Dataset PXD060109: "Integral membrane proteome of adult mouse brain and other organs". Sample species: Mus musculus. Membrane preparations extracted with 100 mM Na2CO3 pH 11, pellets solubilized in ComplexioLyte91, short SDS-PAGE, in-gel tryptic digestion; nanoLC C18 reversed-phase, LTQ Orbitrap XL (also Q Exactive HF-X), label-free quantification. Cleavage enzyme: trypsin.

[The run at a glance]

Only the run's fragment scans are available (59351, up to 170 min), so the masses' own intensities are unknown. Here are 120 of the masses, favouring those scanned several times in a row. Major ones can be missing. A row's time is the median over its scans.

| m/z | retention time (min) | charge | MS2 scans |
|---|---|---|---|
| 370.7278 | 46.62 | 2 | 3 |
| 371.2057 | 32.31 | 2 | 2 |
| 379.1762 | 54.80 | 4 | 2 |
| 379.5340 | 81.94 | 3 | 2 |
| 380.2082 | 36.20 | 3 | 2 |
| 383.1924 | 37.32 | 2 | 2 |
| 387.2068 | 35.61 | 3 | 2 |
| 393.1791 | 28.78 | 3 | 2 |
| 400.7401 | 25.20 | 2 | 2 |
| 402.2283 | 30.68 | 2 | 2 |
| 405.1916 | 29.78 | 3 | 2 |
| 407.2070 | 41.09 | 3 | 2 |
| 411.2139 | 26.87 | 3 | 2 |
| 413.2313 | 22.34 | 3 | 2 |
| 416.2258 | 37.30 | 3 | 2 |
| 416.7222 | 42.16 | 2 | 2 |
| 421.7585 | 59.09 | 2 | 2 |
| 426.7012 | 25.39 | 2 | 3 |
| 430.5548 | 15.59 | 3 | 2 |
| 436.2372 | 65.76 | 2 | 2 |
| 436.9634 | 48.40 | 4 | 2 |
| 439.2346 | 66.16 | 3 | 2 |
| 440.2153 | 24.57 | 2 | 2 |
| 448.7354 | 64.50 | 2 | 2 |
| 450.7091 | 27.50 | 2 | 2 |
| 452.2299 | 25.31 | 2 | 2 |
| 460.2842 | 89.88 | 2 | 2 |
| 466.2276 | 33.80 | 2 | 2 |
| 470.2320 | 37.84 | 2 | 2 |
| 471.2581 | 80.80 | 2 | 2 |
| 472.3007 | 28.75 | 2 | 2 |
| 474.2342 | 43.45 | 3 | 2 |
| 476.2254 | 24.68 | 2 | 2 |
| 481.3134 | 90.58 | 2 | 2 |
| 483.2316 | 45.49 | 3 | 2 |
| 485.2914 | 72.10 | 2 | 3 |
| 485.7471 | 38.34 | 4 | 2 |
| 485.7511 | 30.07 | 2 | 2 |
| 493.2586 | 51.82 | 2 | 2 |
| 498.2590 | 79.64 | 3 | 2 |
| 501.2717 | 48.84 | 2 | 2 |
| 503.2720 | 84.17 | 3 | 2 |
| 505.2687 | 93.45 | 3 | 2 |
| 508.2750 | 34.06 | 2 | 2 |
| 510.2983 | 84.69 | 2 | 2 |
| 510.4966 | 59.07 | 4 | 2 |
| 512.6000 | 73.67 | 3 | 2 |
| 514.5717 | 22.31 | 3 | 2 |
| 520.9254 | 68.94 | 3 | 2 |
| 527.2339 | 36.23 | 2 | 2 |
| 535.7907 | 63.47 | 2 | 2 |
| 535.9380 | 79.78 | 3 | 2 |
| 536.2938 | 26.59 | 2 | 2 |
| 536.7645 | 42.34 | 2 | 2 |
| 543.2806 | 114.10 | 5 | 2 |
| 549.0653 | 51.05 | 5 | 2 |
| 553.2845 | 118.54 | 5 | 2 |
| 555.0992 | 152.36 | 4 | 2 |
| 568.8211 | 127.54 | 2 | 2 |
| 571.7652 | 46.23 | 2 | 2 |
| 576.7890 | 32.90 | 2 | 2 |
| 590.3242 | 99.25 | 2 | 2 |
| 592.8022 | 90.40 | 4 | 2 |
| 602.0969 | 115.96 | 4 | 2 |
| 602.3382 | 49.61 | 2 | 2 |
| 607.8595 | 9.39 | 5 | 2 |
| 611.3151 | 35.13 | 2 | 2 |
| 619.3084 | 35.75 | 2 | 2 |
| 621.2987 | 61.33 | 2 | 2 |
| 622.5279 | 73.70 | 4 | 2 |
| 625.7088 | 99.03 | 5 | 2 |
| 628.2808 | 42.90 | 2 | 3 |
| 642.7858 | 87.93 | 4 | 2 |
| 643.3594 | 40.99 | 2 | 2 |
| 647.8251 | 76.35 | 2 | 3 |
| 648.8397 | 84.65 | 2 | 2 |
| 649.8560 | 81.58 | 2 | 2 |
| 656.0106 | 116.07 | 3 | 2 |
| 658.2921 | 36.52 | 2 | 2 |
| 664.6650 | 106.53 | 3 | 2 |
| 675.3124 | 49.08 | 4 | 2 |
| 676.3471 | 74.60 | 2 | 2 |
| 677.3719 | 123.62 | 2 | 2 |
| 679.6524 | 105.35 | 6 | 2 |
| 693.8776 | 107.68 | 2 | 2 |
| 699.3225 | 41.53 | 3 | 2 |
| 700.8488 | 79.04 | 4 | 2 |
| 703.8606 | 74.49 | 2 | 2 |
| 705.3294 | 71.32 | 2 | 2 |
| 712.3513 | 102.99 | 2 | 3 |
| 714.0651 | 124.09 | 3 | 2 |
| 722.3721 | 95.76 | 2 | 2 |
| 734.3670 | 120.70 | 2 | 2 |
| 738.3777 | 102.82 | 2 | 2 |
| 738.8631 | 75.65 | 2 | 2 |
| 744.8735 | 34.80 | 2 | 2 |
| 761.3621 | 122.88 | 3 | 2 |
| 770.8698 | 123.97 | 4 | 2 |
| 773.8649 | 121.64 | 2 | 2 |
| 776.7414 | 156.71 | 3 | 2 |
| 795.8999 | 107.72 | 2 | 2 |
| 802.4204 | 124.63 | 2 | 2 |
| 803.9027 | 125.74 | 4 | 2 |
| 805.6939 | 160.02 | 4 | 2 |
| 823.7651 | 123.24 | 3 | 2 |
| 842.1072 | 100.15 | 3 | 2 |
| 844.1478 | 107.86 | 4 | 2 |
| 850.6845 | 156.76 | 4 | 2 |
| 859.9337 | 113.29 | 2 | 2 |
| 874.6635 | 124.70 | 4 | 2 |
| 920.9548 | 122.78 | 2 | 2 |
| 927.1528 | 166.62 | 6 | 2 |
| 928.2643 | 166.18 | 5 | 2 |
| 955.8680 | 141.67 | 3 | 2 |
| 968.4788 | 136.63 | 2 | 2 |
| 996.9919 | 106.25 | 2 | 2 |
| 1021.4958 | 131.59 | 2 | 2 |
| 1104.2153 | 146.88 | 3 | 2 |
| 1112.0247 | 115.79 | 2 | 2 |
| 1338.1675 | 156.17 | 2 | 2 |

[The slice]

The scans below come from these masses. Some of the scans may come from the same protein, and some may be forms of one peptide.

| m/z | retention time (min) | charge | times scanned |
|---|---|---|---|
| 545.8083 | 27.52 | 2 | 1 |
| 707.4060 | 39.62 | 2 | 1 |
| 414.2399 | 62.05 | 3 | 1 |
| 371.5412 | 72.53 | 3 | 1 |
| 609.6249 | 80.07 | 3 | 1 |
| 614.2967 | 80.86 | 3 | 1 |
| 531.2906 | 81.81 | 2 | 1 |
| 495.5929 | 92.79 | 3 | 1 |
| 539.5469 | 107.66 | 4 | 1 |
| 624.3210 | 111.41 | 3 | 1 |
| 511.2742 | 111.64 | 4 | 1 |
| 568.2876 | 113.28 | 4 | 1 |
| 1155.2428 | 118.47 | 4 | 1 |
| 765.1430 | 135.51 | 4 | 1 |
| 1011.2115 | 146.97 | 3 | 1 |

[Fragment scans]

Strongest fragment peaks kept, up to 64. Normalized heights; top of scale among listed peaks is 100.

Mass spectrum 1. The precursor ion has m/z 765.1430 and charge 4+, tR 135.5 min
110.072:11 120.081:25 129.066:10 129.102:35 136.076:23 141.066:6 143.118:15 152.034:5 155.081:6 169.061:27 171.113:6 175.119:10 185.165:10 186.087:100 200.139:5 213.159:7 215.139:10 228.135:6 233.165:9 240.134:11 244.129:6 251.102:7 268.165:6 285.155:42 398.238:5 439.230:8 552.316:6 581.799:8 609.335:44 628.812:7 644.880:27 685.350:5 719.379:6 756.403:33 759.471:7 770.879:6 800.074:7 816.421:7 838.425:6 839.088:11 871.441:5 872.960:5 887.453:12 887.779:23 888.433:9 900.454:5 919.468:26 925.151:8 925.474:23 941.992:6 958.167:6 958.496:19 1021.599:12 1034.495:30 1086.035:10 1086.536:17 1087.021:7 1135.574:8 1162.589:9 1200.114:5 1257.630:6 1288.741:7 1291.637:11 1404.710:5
First choice: GQVLFDKVC(cam)EHLNLLEKDYFGLTYR
Chance of being right: 99%
Protein: Band 4.1-like protein 3 (Epb41l3, Q9WV92)
Matched peaks: 110.072 immonium H, 120.081 immonium F, 136.076 immonium Y, 143.118 int(GL-CO), 169.061 b2-NH3, 171.113 int(GL), 175.119 y1, 185.165 int(VL-CO), 186.087 b2, 200.139 int(QV-CO), 213.159 int(VL), 215.139 int(LT), 228.135 int(QV), 244.129 int(DK), 285.155 b3, 398.238 b4, 439.230 y3, 552.316 y4, 581.799 y9²⁺, 609.335 y5, 756.403 y6, 770.879 b13²⁺, 800.074 y19³⁺, 816.421 y13²⁺, 838.425 y20³⁺, 872.960 y14²⁺, 887.453 y21³⁺, 919.468 y7, 925.151 y22³⁺, 958.167 y23³⁺, 958.496 y23³⁺ iso1, 1034.495 y8, 1086.035 y17²⁺, 1086.536 y17²⁺ iso1, 1135.574 y18²⁺, 1162.589 y9, 1291.637 y10, 1404.710 y11

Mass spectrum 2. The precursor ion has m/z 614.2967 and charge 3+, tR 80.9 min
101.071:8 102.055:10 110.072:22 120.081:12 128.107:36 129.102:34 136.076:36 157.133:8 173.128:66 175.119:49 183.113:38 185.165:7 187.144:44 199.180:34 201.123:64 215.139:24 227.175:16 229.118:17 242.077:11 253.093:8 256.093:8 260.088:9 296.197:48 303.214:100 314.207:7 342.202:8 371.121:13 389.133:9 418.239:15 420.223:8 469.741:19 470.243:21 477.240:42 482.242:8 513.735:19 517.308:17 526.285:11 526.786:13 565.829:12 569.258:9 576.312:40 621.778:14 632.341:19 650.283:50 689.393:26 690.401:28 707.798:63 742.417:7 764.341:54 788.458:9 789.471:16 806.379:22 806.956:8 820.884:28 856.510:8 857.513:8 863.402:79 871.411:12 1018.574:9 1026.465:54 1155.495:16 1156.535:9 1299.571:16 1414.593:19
First choice: VTLLDGSEYGC(pam)DVDKR
Chance of being right: 90%
Protein: Band 4.1-like protein 3 (Epb41l3, Q9WV92)
Matched peaks: 102.055 immonium E, 136.076 immonium Y, 173.128 a2, 175.119 y1, 183.113 b2-H2O, 187.144 int(TL-CO), 199.180 int(LL-CO), 201.123 b2, 215.139 int(TL), 227.175 int(LL), 229.118 int(LD), 242.077 int(DGS-H2O), 260.088 int(DGS), 296.197 b3-H2O, 303.214 y2, 314.207 b3, 342.202 int(LLD), 389.133 int(DGSE), 418.239 y3, 513.735 y8²⁺, 517.308 y4, 569.258 y9-H2O²⁺, 621.778 y10²⁺, 632.341 y5, 650.283 y11²⁺, 707.798 y12²⁺, 764.341 y13²⁺, 806.379 y6, 820.884 y14²⁺, 863.402 y7, 871.411 y15²⁺, 1026.465 y8, 1155.495 y9, 1299.571 y11, 1414.593 y12

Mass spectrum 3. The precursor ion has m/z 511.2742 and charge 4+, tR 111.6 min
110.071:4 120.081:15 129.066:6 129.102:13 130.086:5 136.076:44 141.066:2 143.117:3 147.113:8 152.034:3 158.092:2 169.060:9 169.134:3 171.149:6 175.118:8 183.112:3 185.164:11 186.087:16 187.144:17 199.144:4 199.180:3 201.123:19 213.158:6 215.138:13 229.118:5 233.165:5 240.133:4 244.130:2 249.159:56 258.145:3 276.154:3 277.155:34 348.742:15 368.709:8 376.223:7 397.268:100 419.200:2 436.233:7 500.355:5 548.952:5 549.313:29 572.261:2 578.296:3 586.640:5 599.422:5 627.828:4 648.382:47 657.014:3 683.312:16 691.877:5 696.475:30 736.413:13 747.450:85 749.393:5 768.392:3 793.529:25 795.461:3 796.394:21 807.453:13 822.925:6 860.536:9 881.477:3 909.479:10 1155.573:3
Compared with scan 1, this peptide measures about 1015.48 Da lighter. Recurring here: scan 1's b2. Shifted by that mass, divided by the ion's charge: that scan's y9 to 147.113 (y1 here), y10 to 276.154 (y2 here), y17²⁺ to 578.296 (y9²⁺ here), y18²⁺ to 627.828 (y10²⁺ here), y21³⁺ to 548.952 (y13³⁺ here).
First choice: GQVLFDKVC(cam)EHLNLLEK
Chance of being right: 90%
Protein: Band 4.1-like protein 3 (Epb41l3, Q9WV92)
Matched peaks: 110.071 immonium H, 120.081 immonium F, 129.102 y1-H2O, 130.086 y1-NH3, 147.113 y1, 158.092 a2, 169.060 b2-NH3, 186.087 b2, 258.145 y2-H2O, 276.154 y2, 548.952 y13³⁺, 578.296 y9²⁺, 586.640 y14³⁺, 627.828 y10²⁺, 691.877 y11²⁺, 749.393 y12²⁺, 822.925 y13²⁺, 1155.573 y9
Probable second peptide in the scan: DLPPVLLVR, 2+, precursor 511.32. Ions: 175.118 y1, 229.118 b2, 500.355 y4, 599.422 y5, 696.475 y6, 793.529 y7

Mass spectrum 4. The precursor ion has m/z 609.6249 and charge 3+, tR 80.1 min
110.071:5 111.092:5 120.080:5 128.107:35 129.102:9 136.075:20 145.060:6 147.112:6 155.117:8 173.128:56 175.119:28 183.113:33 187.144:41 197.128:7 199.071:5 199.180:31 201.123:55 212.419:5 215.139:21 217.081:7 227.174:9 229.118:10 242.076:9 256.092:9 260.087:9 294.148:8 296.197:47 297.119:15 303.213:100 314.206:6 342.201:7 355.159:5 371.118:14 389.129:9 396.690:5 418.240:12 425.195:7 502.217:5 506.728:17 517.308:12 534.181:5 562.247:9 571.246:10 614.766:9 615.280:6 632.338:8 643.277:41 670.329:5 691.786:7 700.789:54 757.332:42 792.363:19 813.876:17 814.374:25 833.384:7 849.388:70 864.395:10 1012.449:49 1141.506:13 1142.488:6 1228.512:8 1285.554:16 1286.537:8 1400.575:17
Relative to scan 2, the neutral mass is about 14.02 Da lighter. The peaks in common include that scan's b2, b3, y1, y2, y3, y4 and y5. Moved by the same mass, divided by the ion's charge: that scan's y6 to 792.363, y7 to 849.388, y8 to 1012.449, y8²⁺ to 506.728, y10²⁺ to 614.766.
First choice: VTLLDGSEYGC(cam)DVDKR
Chance of being right: 99%
Protein: Band 4.1-like protein 3 (Epb41l3, Q9WV92)
Matched peaks: 136.075 immonium Y, 145.060 int(GS), 173.128 a2, 175.119 y1, 183.113 b2-H2O, 187.144 int(TL-CO), 197.128 int(TL-H2O), 199.071 int(SE-H2O), 199.180 int(LL-CO), 201.123 b2, 215.139 int(TL), 217.081 int(SE), 227.174 int(LL), 229.118 int(LD), 242.076 int(DGS-H2O), 260.087 int(DGS), 296.197 b3-H2O, 303.213 y2, 314.206 b3, 342.201 int(LLD), 389.129 int(DGSE), 396.690 y6²⁺, 418.240 y3, 425.195 y7²⁺, 506.728 y8²⁺, 517.308 y4, 562.247 y9-H2O²⁺, 571.246 y9²⁺, 614.766 y10²⁺, 632.338 y5, 643.277 y11²⁺, 691.786 y12-H2O²⁺, 700.789 y12²⁺, 757.332 y13²⁺, 792.363 y6, 813.876 y14²⁺, 814.374 y14²⁺ iso1, 849.388 y7, 864.395 y15²⁺, 1012.449 y8, 1141.506 y9, 1228.512 y10, 1285.554 y11, 1400.575 y12

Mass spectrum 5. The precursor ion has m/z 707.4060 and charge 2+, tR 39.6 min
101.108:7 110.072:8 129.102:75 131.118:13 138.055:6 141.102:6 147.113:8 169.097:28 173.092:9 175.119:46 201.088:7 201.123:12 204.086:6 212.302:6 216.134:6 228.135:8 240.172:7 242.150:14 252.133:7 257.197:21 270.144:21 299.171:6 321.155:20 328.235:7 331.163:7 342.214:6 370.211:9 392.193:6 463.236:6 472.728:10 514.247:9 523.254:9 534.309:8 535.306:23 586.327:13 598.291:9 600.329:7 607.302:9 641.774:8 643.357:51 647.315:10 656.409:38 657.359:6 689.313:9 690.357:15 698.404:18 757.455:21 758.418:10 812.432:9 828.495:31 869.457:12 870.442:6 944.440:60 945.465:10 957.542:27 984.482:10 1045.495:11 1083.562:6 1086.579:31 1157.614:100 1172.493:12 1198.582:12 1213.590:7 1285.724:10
First choice: KKAEEATPVTALR
Chance of being right: 99%
Protein: Band 4.1-like protein 3 (Epb41l3, Q9WV92)
Matched peaks: 101.108 a1, 173.092 int(AT), 175.119 y1, 201.088 int(AE), 201.123 int(VT), 240.172 b2-NH3, 252.133 int(ATP-H2O), 257.197 b2, 270.144 int(ATP), 328.235 b3, 342.214 y3-NH3, 586.327 b5, 643.357 y12²⁺, 656.409 y6, 657.359 b6, 698.404 parent-H2O²⁺, 757.455 y7, 828.495 y8, 957.542 y9, 1086.579 y10, 1157.614 y11, 1285.724 y12

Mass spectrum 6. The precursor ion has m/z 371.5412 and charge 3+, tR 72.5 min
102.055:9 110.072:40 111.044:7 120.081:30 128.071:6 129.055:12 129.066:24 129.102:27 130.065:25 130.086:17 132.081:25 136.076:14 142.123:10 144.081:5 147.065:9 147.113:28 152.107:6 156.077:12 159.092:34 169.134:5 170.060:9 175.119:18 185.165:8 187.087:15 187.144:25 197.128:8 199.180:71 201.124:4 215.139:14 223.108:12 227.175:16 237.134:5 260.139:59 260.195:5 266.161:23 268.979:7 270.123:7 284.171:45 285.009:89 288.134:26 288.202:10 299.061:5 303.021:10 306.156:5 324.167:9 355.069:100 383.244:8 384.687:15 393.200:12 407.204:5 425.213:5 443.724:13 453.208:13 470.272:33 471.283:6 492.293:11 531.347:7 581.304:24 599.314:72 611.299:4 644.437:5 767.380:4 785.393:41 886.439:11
First choice: LLTWESVHK
Chance of being right: 99%
Protein: Transient receptor potential cation channel subfamily M member 4 (Trpm4, Q7TN37)
Matched peaks: 102.055 immonium E, 110.072 immonium H, 129.102 y1-H2O, 130.086 y1-NH3, 147.113 y1, 159.092 immonium W, 199.180 a2, 227.175 b2, 266.161 y2-H2O, 284.171 y2, 306.156 int(SVH-H2O), 324.167 int(SVH), 383.244 y3, 384.687 y6-NH3²⁺, 393.200 y6²⁺, 443.724 y7²⁺, 453.208 int(ESVH), 470.272 y4, 581.304 y5-H2O, 599.314 y5, 767.380 y6-H2O, 785.393 y6, 886.439 y7

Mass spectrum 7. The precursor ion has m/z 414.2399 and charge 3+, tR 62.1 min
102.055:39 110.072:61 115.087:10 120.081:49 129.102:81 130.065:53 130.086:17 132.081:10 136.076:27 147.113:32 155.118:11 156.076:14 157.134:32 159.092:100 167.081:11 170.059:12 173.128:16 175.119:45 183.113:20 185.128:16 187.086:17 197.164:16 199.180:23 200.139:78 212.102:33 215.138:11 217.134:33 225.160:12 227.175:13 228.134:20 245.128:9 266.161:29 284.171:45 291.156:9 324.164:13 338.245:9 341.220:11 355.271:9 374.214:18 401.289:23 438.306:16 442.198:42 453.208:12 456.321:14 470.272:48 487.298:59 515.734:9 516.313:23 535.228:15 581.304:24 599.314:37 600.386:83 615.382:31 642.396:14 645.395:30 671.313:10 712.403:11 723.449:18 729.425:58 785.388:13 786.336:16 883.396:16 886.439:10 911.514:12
Against scan 6, the neutral mass is about 128.10 Da heavier. Shared peaks include scan 6's y1, y2, y4, y5, y6 and y7. Shifted by that mass: that scan's b2 to 355.271 (b3 here).
First choice: KLLTWESVHK
Chance of being right: 99%
Protein: Transient receptor potential cation channel subfamily M member 4 (Trpm4, Q7TN37)
Matched peaks: 102.055 immonium E, 110.072 immonium H, 129.102 y1-H2O, 130.086 y1-NH3, 147.113 y1, 159.092 immonium W, 225.160 b2-NH3, 266.161 y2-H2O, 284.171 y2, 291.156 y5-H2O²⁺, 324.164 int(SVH), 338.245 b3-NH3, 355.271 b3, 438.306 b4-H2O, 453.208 int(ESVH), 456.321 b4, 470.272 y4, 581.304 y5-H2O, 599.314 y5, 642.396 b5, 785.388 y6, 886.439 y7

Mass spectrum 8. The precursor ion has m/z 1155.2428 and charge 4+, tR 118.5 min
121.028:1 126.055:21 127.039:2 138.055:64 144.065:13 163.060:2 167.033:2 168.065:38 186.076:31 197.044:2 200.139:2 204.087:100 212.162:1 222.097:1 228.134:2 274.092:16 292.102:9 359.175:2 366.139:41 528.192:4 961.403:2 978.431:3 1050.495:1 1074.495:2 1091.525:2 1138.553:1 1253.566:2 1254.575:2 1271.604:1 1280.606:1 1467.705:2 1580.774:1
First choice: unassigned

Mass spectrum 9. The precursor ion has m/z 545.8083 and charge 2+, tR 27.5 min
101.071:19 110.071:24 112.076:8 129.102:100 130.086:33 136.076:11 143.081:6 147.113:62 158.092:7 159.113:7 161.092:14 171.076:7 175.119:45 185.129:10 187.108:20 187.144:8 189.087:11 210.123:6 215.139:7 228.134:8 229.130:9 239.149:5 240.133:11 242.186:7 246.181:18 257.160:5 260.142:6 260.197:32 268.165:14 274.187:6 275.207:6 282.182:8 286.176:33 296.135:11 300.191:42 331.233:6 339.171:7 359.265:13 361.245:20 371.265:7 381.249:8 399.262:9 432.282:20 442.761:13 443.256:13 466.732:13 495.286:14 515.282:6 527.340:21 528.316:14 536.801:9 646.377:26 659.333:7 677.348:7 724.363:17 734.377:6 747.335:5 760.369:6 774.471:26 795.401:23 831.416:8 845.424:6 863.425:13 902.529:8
First choice: TSQKVDTALK
Chance of being right: 99%
Protein: Transient receptor potential cation channel subfamily M member 4 (Trpm4, Q7TN37)
Matched peaks: 101.071 immonium Q, 129.102 y1-H2O, 130.086 y1-NH3, 147.113 y1, 161.092 a2, 171.076 b2-H2O, 189.087 b2, 242.186 y2-H2O, 260.197 y2, 268.165 int(TAL-H2O), 286.176 int(TAL), 331.233 y3, 432.282 y4, 442.761 y8-H2O²⁺, 443.256 y8-NH3²⁺, 495.286 y9²⁺, 536.801 parent-H2O²⁺, 646.377 y6, 659.333 b6, 774.471 y7, 831.416 b8, 902.529 y8

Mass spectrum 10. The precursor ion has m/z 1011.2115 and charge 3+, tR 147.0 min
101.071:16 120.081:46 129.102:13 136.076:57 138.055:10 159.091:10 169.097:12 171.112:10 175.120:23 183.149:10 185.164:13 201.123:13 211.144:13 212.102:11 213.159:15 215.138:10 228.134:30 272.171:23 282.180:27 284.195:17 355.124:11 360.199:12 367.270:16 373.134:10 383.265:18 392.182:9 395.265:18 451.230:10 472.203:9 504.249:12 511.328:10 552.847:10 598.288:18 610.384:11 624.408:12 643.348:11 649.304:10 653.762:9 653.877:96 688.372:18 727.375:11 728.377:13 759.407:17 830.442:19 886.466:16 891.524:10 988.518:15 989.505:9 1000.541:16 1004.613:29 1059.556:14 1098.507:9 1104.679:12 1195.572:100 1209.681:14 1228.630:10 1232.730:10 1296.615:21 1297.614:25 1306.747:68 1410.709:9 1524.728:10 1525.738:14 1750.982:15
First choice: APLIPTLNAIVQYLDLTPNQEYLFER
Chance of being right: 90%
Protein: Transmembrane protein 209 (Tmem209, Q8BRG8)
Matched peaks: 101.071 immonium Q, 120.081 immonium F, 136.076 immonium Y, 169.097 b2, 175.120 y1, 282.180 b3, 284.195 int(AIV), 367.270 a4, 392.182 int(YLD), 395.265 b4, 451.230 y3, 598.288 y9²⁺, 727.375 y5, 891.524 b9, 1004.613 b10, 1098.507 y8, 1195.572 y9, 1296.615 y10, 1297.614 y10 iso1, 1524.728 y12, 1525.738 y12 iso1

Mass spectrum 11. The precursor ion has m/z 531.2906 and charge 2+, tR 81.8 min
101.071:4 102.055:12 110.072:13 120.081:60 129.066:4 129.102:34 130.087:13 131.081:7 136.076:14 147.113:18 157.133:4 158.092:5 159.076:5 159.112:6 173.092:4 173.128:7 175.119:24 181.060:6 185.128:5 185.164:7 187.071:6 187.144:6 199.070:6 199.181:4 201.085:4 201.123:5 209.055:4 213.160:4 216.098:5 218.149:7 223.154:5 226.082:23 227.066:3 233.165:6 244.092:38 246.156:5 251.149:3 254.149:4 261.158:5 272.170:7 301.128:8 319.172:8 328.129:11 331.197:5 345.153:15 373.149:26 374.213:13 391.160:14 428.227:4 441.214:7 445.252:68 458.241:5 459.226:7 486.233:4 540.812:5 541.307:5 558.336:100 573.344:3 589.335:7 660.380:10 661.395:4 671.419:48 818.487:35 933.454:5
First choice: ENFLLAQAR
Chance of being right: 99%
Protein: Transient receptor potential cation channel subfamily M member 4 (Trpm4, Q7TN37)
Matched peaks: 101.071 immonium Q, 102.055 a1, 120.081 immonium F, 157.133 int(LA-CO), 158.092 y1-NH3, 175.119 y1, 185.128 int(LA), 216.098 a2, 226.082 b2-H2O, 227.066 b2-NH3, 233.165 int(FL-CO), 244.092 b2, 246.156 y2, 261.158 int(FL), 373.149 b3-H2O, 374.213 y3, 391.160 b3, 428.227 y4-NH3, 445.252 y4, 486.233 b4-H2O, 541.307 y5-NH3, 558.336 y5, 671.419 y6, 818.487 y7

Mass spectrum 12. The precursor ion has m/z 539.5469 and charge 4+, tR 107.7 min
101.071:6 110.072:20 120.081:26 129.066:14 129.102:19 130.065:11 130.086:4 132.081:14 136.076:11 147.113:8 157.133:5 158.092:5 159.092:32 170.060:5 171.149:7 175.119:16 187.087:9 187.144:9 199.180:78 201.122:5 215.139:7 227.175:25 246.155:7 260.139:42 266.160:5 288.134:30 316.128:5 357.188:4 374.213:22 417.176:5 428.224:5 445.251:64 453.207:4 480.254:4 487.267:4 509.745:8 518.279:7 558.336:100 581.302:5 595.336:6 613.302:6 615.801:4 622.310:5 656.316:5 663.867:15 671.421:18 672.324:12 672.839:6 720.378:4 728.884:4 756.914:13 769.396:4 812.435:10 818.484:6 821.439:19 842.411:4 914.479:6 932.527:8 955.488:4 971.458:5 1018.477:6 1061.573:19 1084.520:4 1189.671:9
Relative to scan 6, this peptide measures about 1042.56 Da heavier. Recurring here: scan 6's b2. Moved by the same mass, divided by the ion's charge: that scan's y1 to 1189.671 (y10 here), y6²⁺ to 914.479 (y15²⁺ here).
First choice: LLTWESVHKENFLLAQAR
Chance of being right: 99%
Protein: Transient receptor potential cation channel subfamily M member 4 (Trpm4, Q7TN37)
Matched peaks: 101.071 immonium Q, 110.072 immonium H, 120.081 immonium F, 158.092 y1-NH3, 159.092 immonium W, 175.119 y1, 187.144 int(LT-CO), 199.180 a2, 215.139 int(LT), 227.175 b2, 246.155 y2, 260.139 int(TW-CO), 266.160 int(HK), 288.134 int(TW), 316.128 int(WE), 357.188 y3-NH3, 374.213 y3, 417.176 int(TWE), 428.224 y4-NH3, 445.251 y4, 453.207 int(ESVH), 558.336 y5, 595.336 y10²⁺, 663.867 y11²⁺, 671.421 y6, 756.914 y13²⁺, 812.435 y14-H2O²⁺, 818.484 y7, 821.439 y14²⁺, 914.479 y15²⁺, 932.527 y8, 1061.573 y9, 1189.671 y10

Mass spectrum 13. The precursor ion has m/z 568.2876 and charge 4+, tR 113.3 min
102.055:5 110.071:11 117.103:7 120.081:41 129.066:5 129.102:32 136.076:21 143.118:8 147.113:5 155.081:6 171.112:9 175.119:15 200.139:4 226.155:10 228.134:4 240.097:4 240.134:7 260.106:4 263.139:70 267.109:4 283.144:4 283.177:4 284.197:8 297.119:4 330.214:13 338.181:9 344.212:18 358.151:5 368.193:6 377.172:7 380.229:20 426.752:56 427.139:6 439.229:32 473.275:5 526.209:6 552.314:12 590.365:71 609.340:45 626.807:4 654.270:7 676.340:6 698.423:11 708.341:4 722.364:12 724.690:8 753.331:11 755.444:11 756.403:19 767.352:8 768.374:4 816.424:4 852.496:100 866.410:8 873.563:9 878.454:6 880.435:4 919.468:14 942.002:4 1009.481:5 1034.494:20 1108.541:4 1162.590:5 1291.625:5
Against scan 1, this peptide measures about 787.42 Da lighter. Recurring here: scan 1's y4, y5, y6, y7, y8, y9, y10 and y13²⁺. Shifted by that mass, divided by the ion's charge: that scan's b13²⁺ to 377.172 (b6²⁺ here).
First choice: VC(cam)EHLNLLEKDYFGLTYR
Chance of being right: 99%
Protein: Band 4.1-like protein 3 (Epb41l3, Q9WV92)
Matched peaks: 102.055 immonium E, 110.071 immonium H, 120.081 immonium F, 136.076 immonium Y, 175.119 y1, 260.106 b2, 338.181 y2, 377.172 b6²⁺, 427.139 int(C(cam)EH), 439.229 y3, 526.209 b4, 552.314 y4, 609.340 y5, 676.340 b11²⁺, 753.331 b6, 756.403 y6, 816.424 y13²⁺, 866.410 b7, 919.468 y7, 1034.494 y8, 1108.541 b9, 1162.590 y9, 1291.625 y10

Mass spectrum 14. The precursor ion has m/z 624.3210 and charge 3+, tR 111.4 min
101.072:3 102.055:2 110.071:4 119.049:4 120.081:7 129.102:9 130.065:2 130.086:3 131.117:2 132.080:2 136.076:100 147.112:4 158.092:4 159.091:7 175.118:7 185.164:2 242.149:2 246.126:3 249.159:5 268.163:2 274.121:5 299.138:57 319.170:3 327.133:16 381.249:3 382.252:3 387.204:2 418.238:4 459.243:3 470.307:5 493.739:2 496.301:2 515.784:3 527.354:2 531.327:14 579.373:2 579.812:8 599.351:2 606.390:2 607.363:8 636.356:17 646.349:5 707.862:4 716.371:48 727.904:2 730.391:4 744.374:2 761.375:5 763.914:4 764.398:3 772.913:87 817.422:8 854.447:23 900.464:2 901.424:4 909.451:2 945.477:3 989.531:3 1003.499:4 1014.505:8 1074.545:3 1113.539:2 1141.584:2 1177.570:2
First choice: YYLC(cam)LQLRDDIVSGR
Chance of being right: 99%
Protein: Band 4.1-like protein 3 (Epb41l3, Q9WV92)
Matched peaks: 101.072 immonium Q, 136.076 immonium Y, 158.092 y1-NH3, 175.118 y1, 242.149 int(LQ), 246.126 int(LC(cam)-CO), 274.121 int(LC(cam)), 299.138 a2, 319.170 y3, 327.133 b2, 387.204 int(LC(cam)L), 418.238 y4, 459.243 y8²⁺, 515.784 y9²⁺, 531.327 y5, 579.812 y10²⁺, 636.356 y11²⁺, 646.349 y6, 707.862 y12-NH3²⁺, 716.371 y12²⁺, 761.375 y7, 763.914 y13-H2O²⁺, 764.398 y13-NH3²⁺, 772.913 y13²⁺, 854.447 y14²⁺, 1141.584 y10-NH3

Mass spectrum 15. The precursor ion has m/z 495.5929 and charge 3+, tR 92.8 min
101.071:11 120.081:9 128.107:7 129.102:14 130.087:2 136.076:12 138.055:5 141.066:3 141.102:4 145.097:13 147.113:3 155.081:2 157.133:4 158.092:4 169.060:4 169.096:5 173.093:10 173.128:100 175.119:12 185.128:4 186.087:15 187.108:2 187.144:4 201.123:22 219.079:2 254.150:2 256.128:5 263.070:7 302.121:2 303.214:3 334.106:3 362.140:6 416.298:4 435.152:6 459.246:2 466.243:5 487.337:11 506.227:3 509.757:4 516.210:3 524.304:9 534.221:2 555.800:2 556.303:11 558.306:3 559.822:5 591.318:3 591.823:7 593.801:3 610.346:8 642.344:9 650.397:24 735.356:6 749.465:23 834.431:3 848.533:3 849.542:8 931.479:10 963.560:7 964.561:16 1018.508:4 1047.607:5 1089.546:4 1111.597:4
First choice: ANLPASPVFEHFR
Chance of being right: 99%
Protein: Transient receptor potential cation channel subfamily M member 4 (Trpm4, Q7TN37)
Matched peaks: 120.081 immonium F, 158.092 a2, 169.060 b2-NH3, 175.119 y1, 186.087 b2, 459.246 y3, 466.243 y7²⁺, 509.757 y8²⁺, 593.801 y10²⁺, 735.356 y5, 834.431 y6, 931.479 y7, 1018.508 y8, 1089.546 y9
Probable second peptide in the scan: TVTAM(ox)DVVYALKR, 3+, precursor 494.94. Ions: 201.123 b2, 303.214 y2, 416.298 y3, 487.337 y4, 650.397 y5, 749.465 y6, 848.533 y7, 963.560 y8

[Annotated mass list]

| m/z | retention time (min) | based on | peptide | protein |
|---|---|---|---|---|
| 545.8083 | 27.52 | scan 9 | TSQKVDTALK | Trpm4 |
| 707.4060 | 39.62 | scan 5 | KKAEEATPVTALR | Epb41l3 |
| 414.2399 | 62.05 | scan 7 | KLLTWESVHK | Trpm4 |
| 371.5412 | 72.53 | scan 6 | LLTWESVHK | Trpm4 |
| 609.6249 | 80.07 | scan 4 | VTLLDGSEYGC(cam)DVDKR | Epb41l3 |
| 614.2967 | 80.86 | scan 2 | VTLLDGSEYGC(pam)DVDKR | Epb41l3 |
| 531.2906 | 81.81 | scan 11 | ENFLLAQAR | Trpm4 |
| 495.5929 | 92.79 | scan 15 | ANLPASPVFEHFR | Trpm4 |
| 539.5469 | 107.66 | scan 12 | LLTWESVHKENFLLAQAR | Trpm4 |
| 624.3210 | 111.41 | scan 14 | YYLC(cam)LQLRDDIVSGR | Epb41l3 |
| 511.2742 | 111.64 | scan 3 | GQVLFDKVC(cam)EHLNLLEK | Epb41l3 |
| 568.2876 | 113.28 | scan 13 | VC(cam)EHLNLLEKDYFGLTYR | Epb41l3 |
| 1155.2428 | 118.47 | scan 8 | unknown | - |
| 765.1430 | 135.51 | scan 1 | GQVLFDKVC(cam)EHLNLLEKDYFGLTYR | Epb41l3 |
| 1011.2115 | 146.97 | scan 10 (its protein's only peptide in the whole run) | APLIPTLNAIVQYLDLTPNQEYLFER | Tmem209 (rests on one peptide) |

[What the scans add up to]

- Scans 1, 2, 3, 4, 5, 13 and 14: 6 peptides of Band 4.1-like protein 3 (Epb41l3, Q9WV92). These scans cover residues 122-137, 140-164, 211-225 and 512-524 of its 929 residues.
- Scans 6, 7, 9, 11, 12 and 15: 6 peptides of Transient receptor potential cation channel subfamily M member 4 (Trpm4, Q7TN37). These scans cover residues 1097-1109, 1119-1137 and 1150-1159 of its 1213 residues.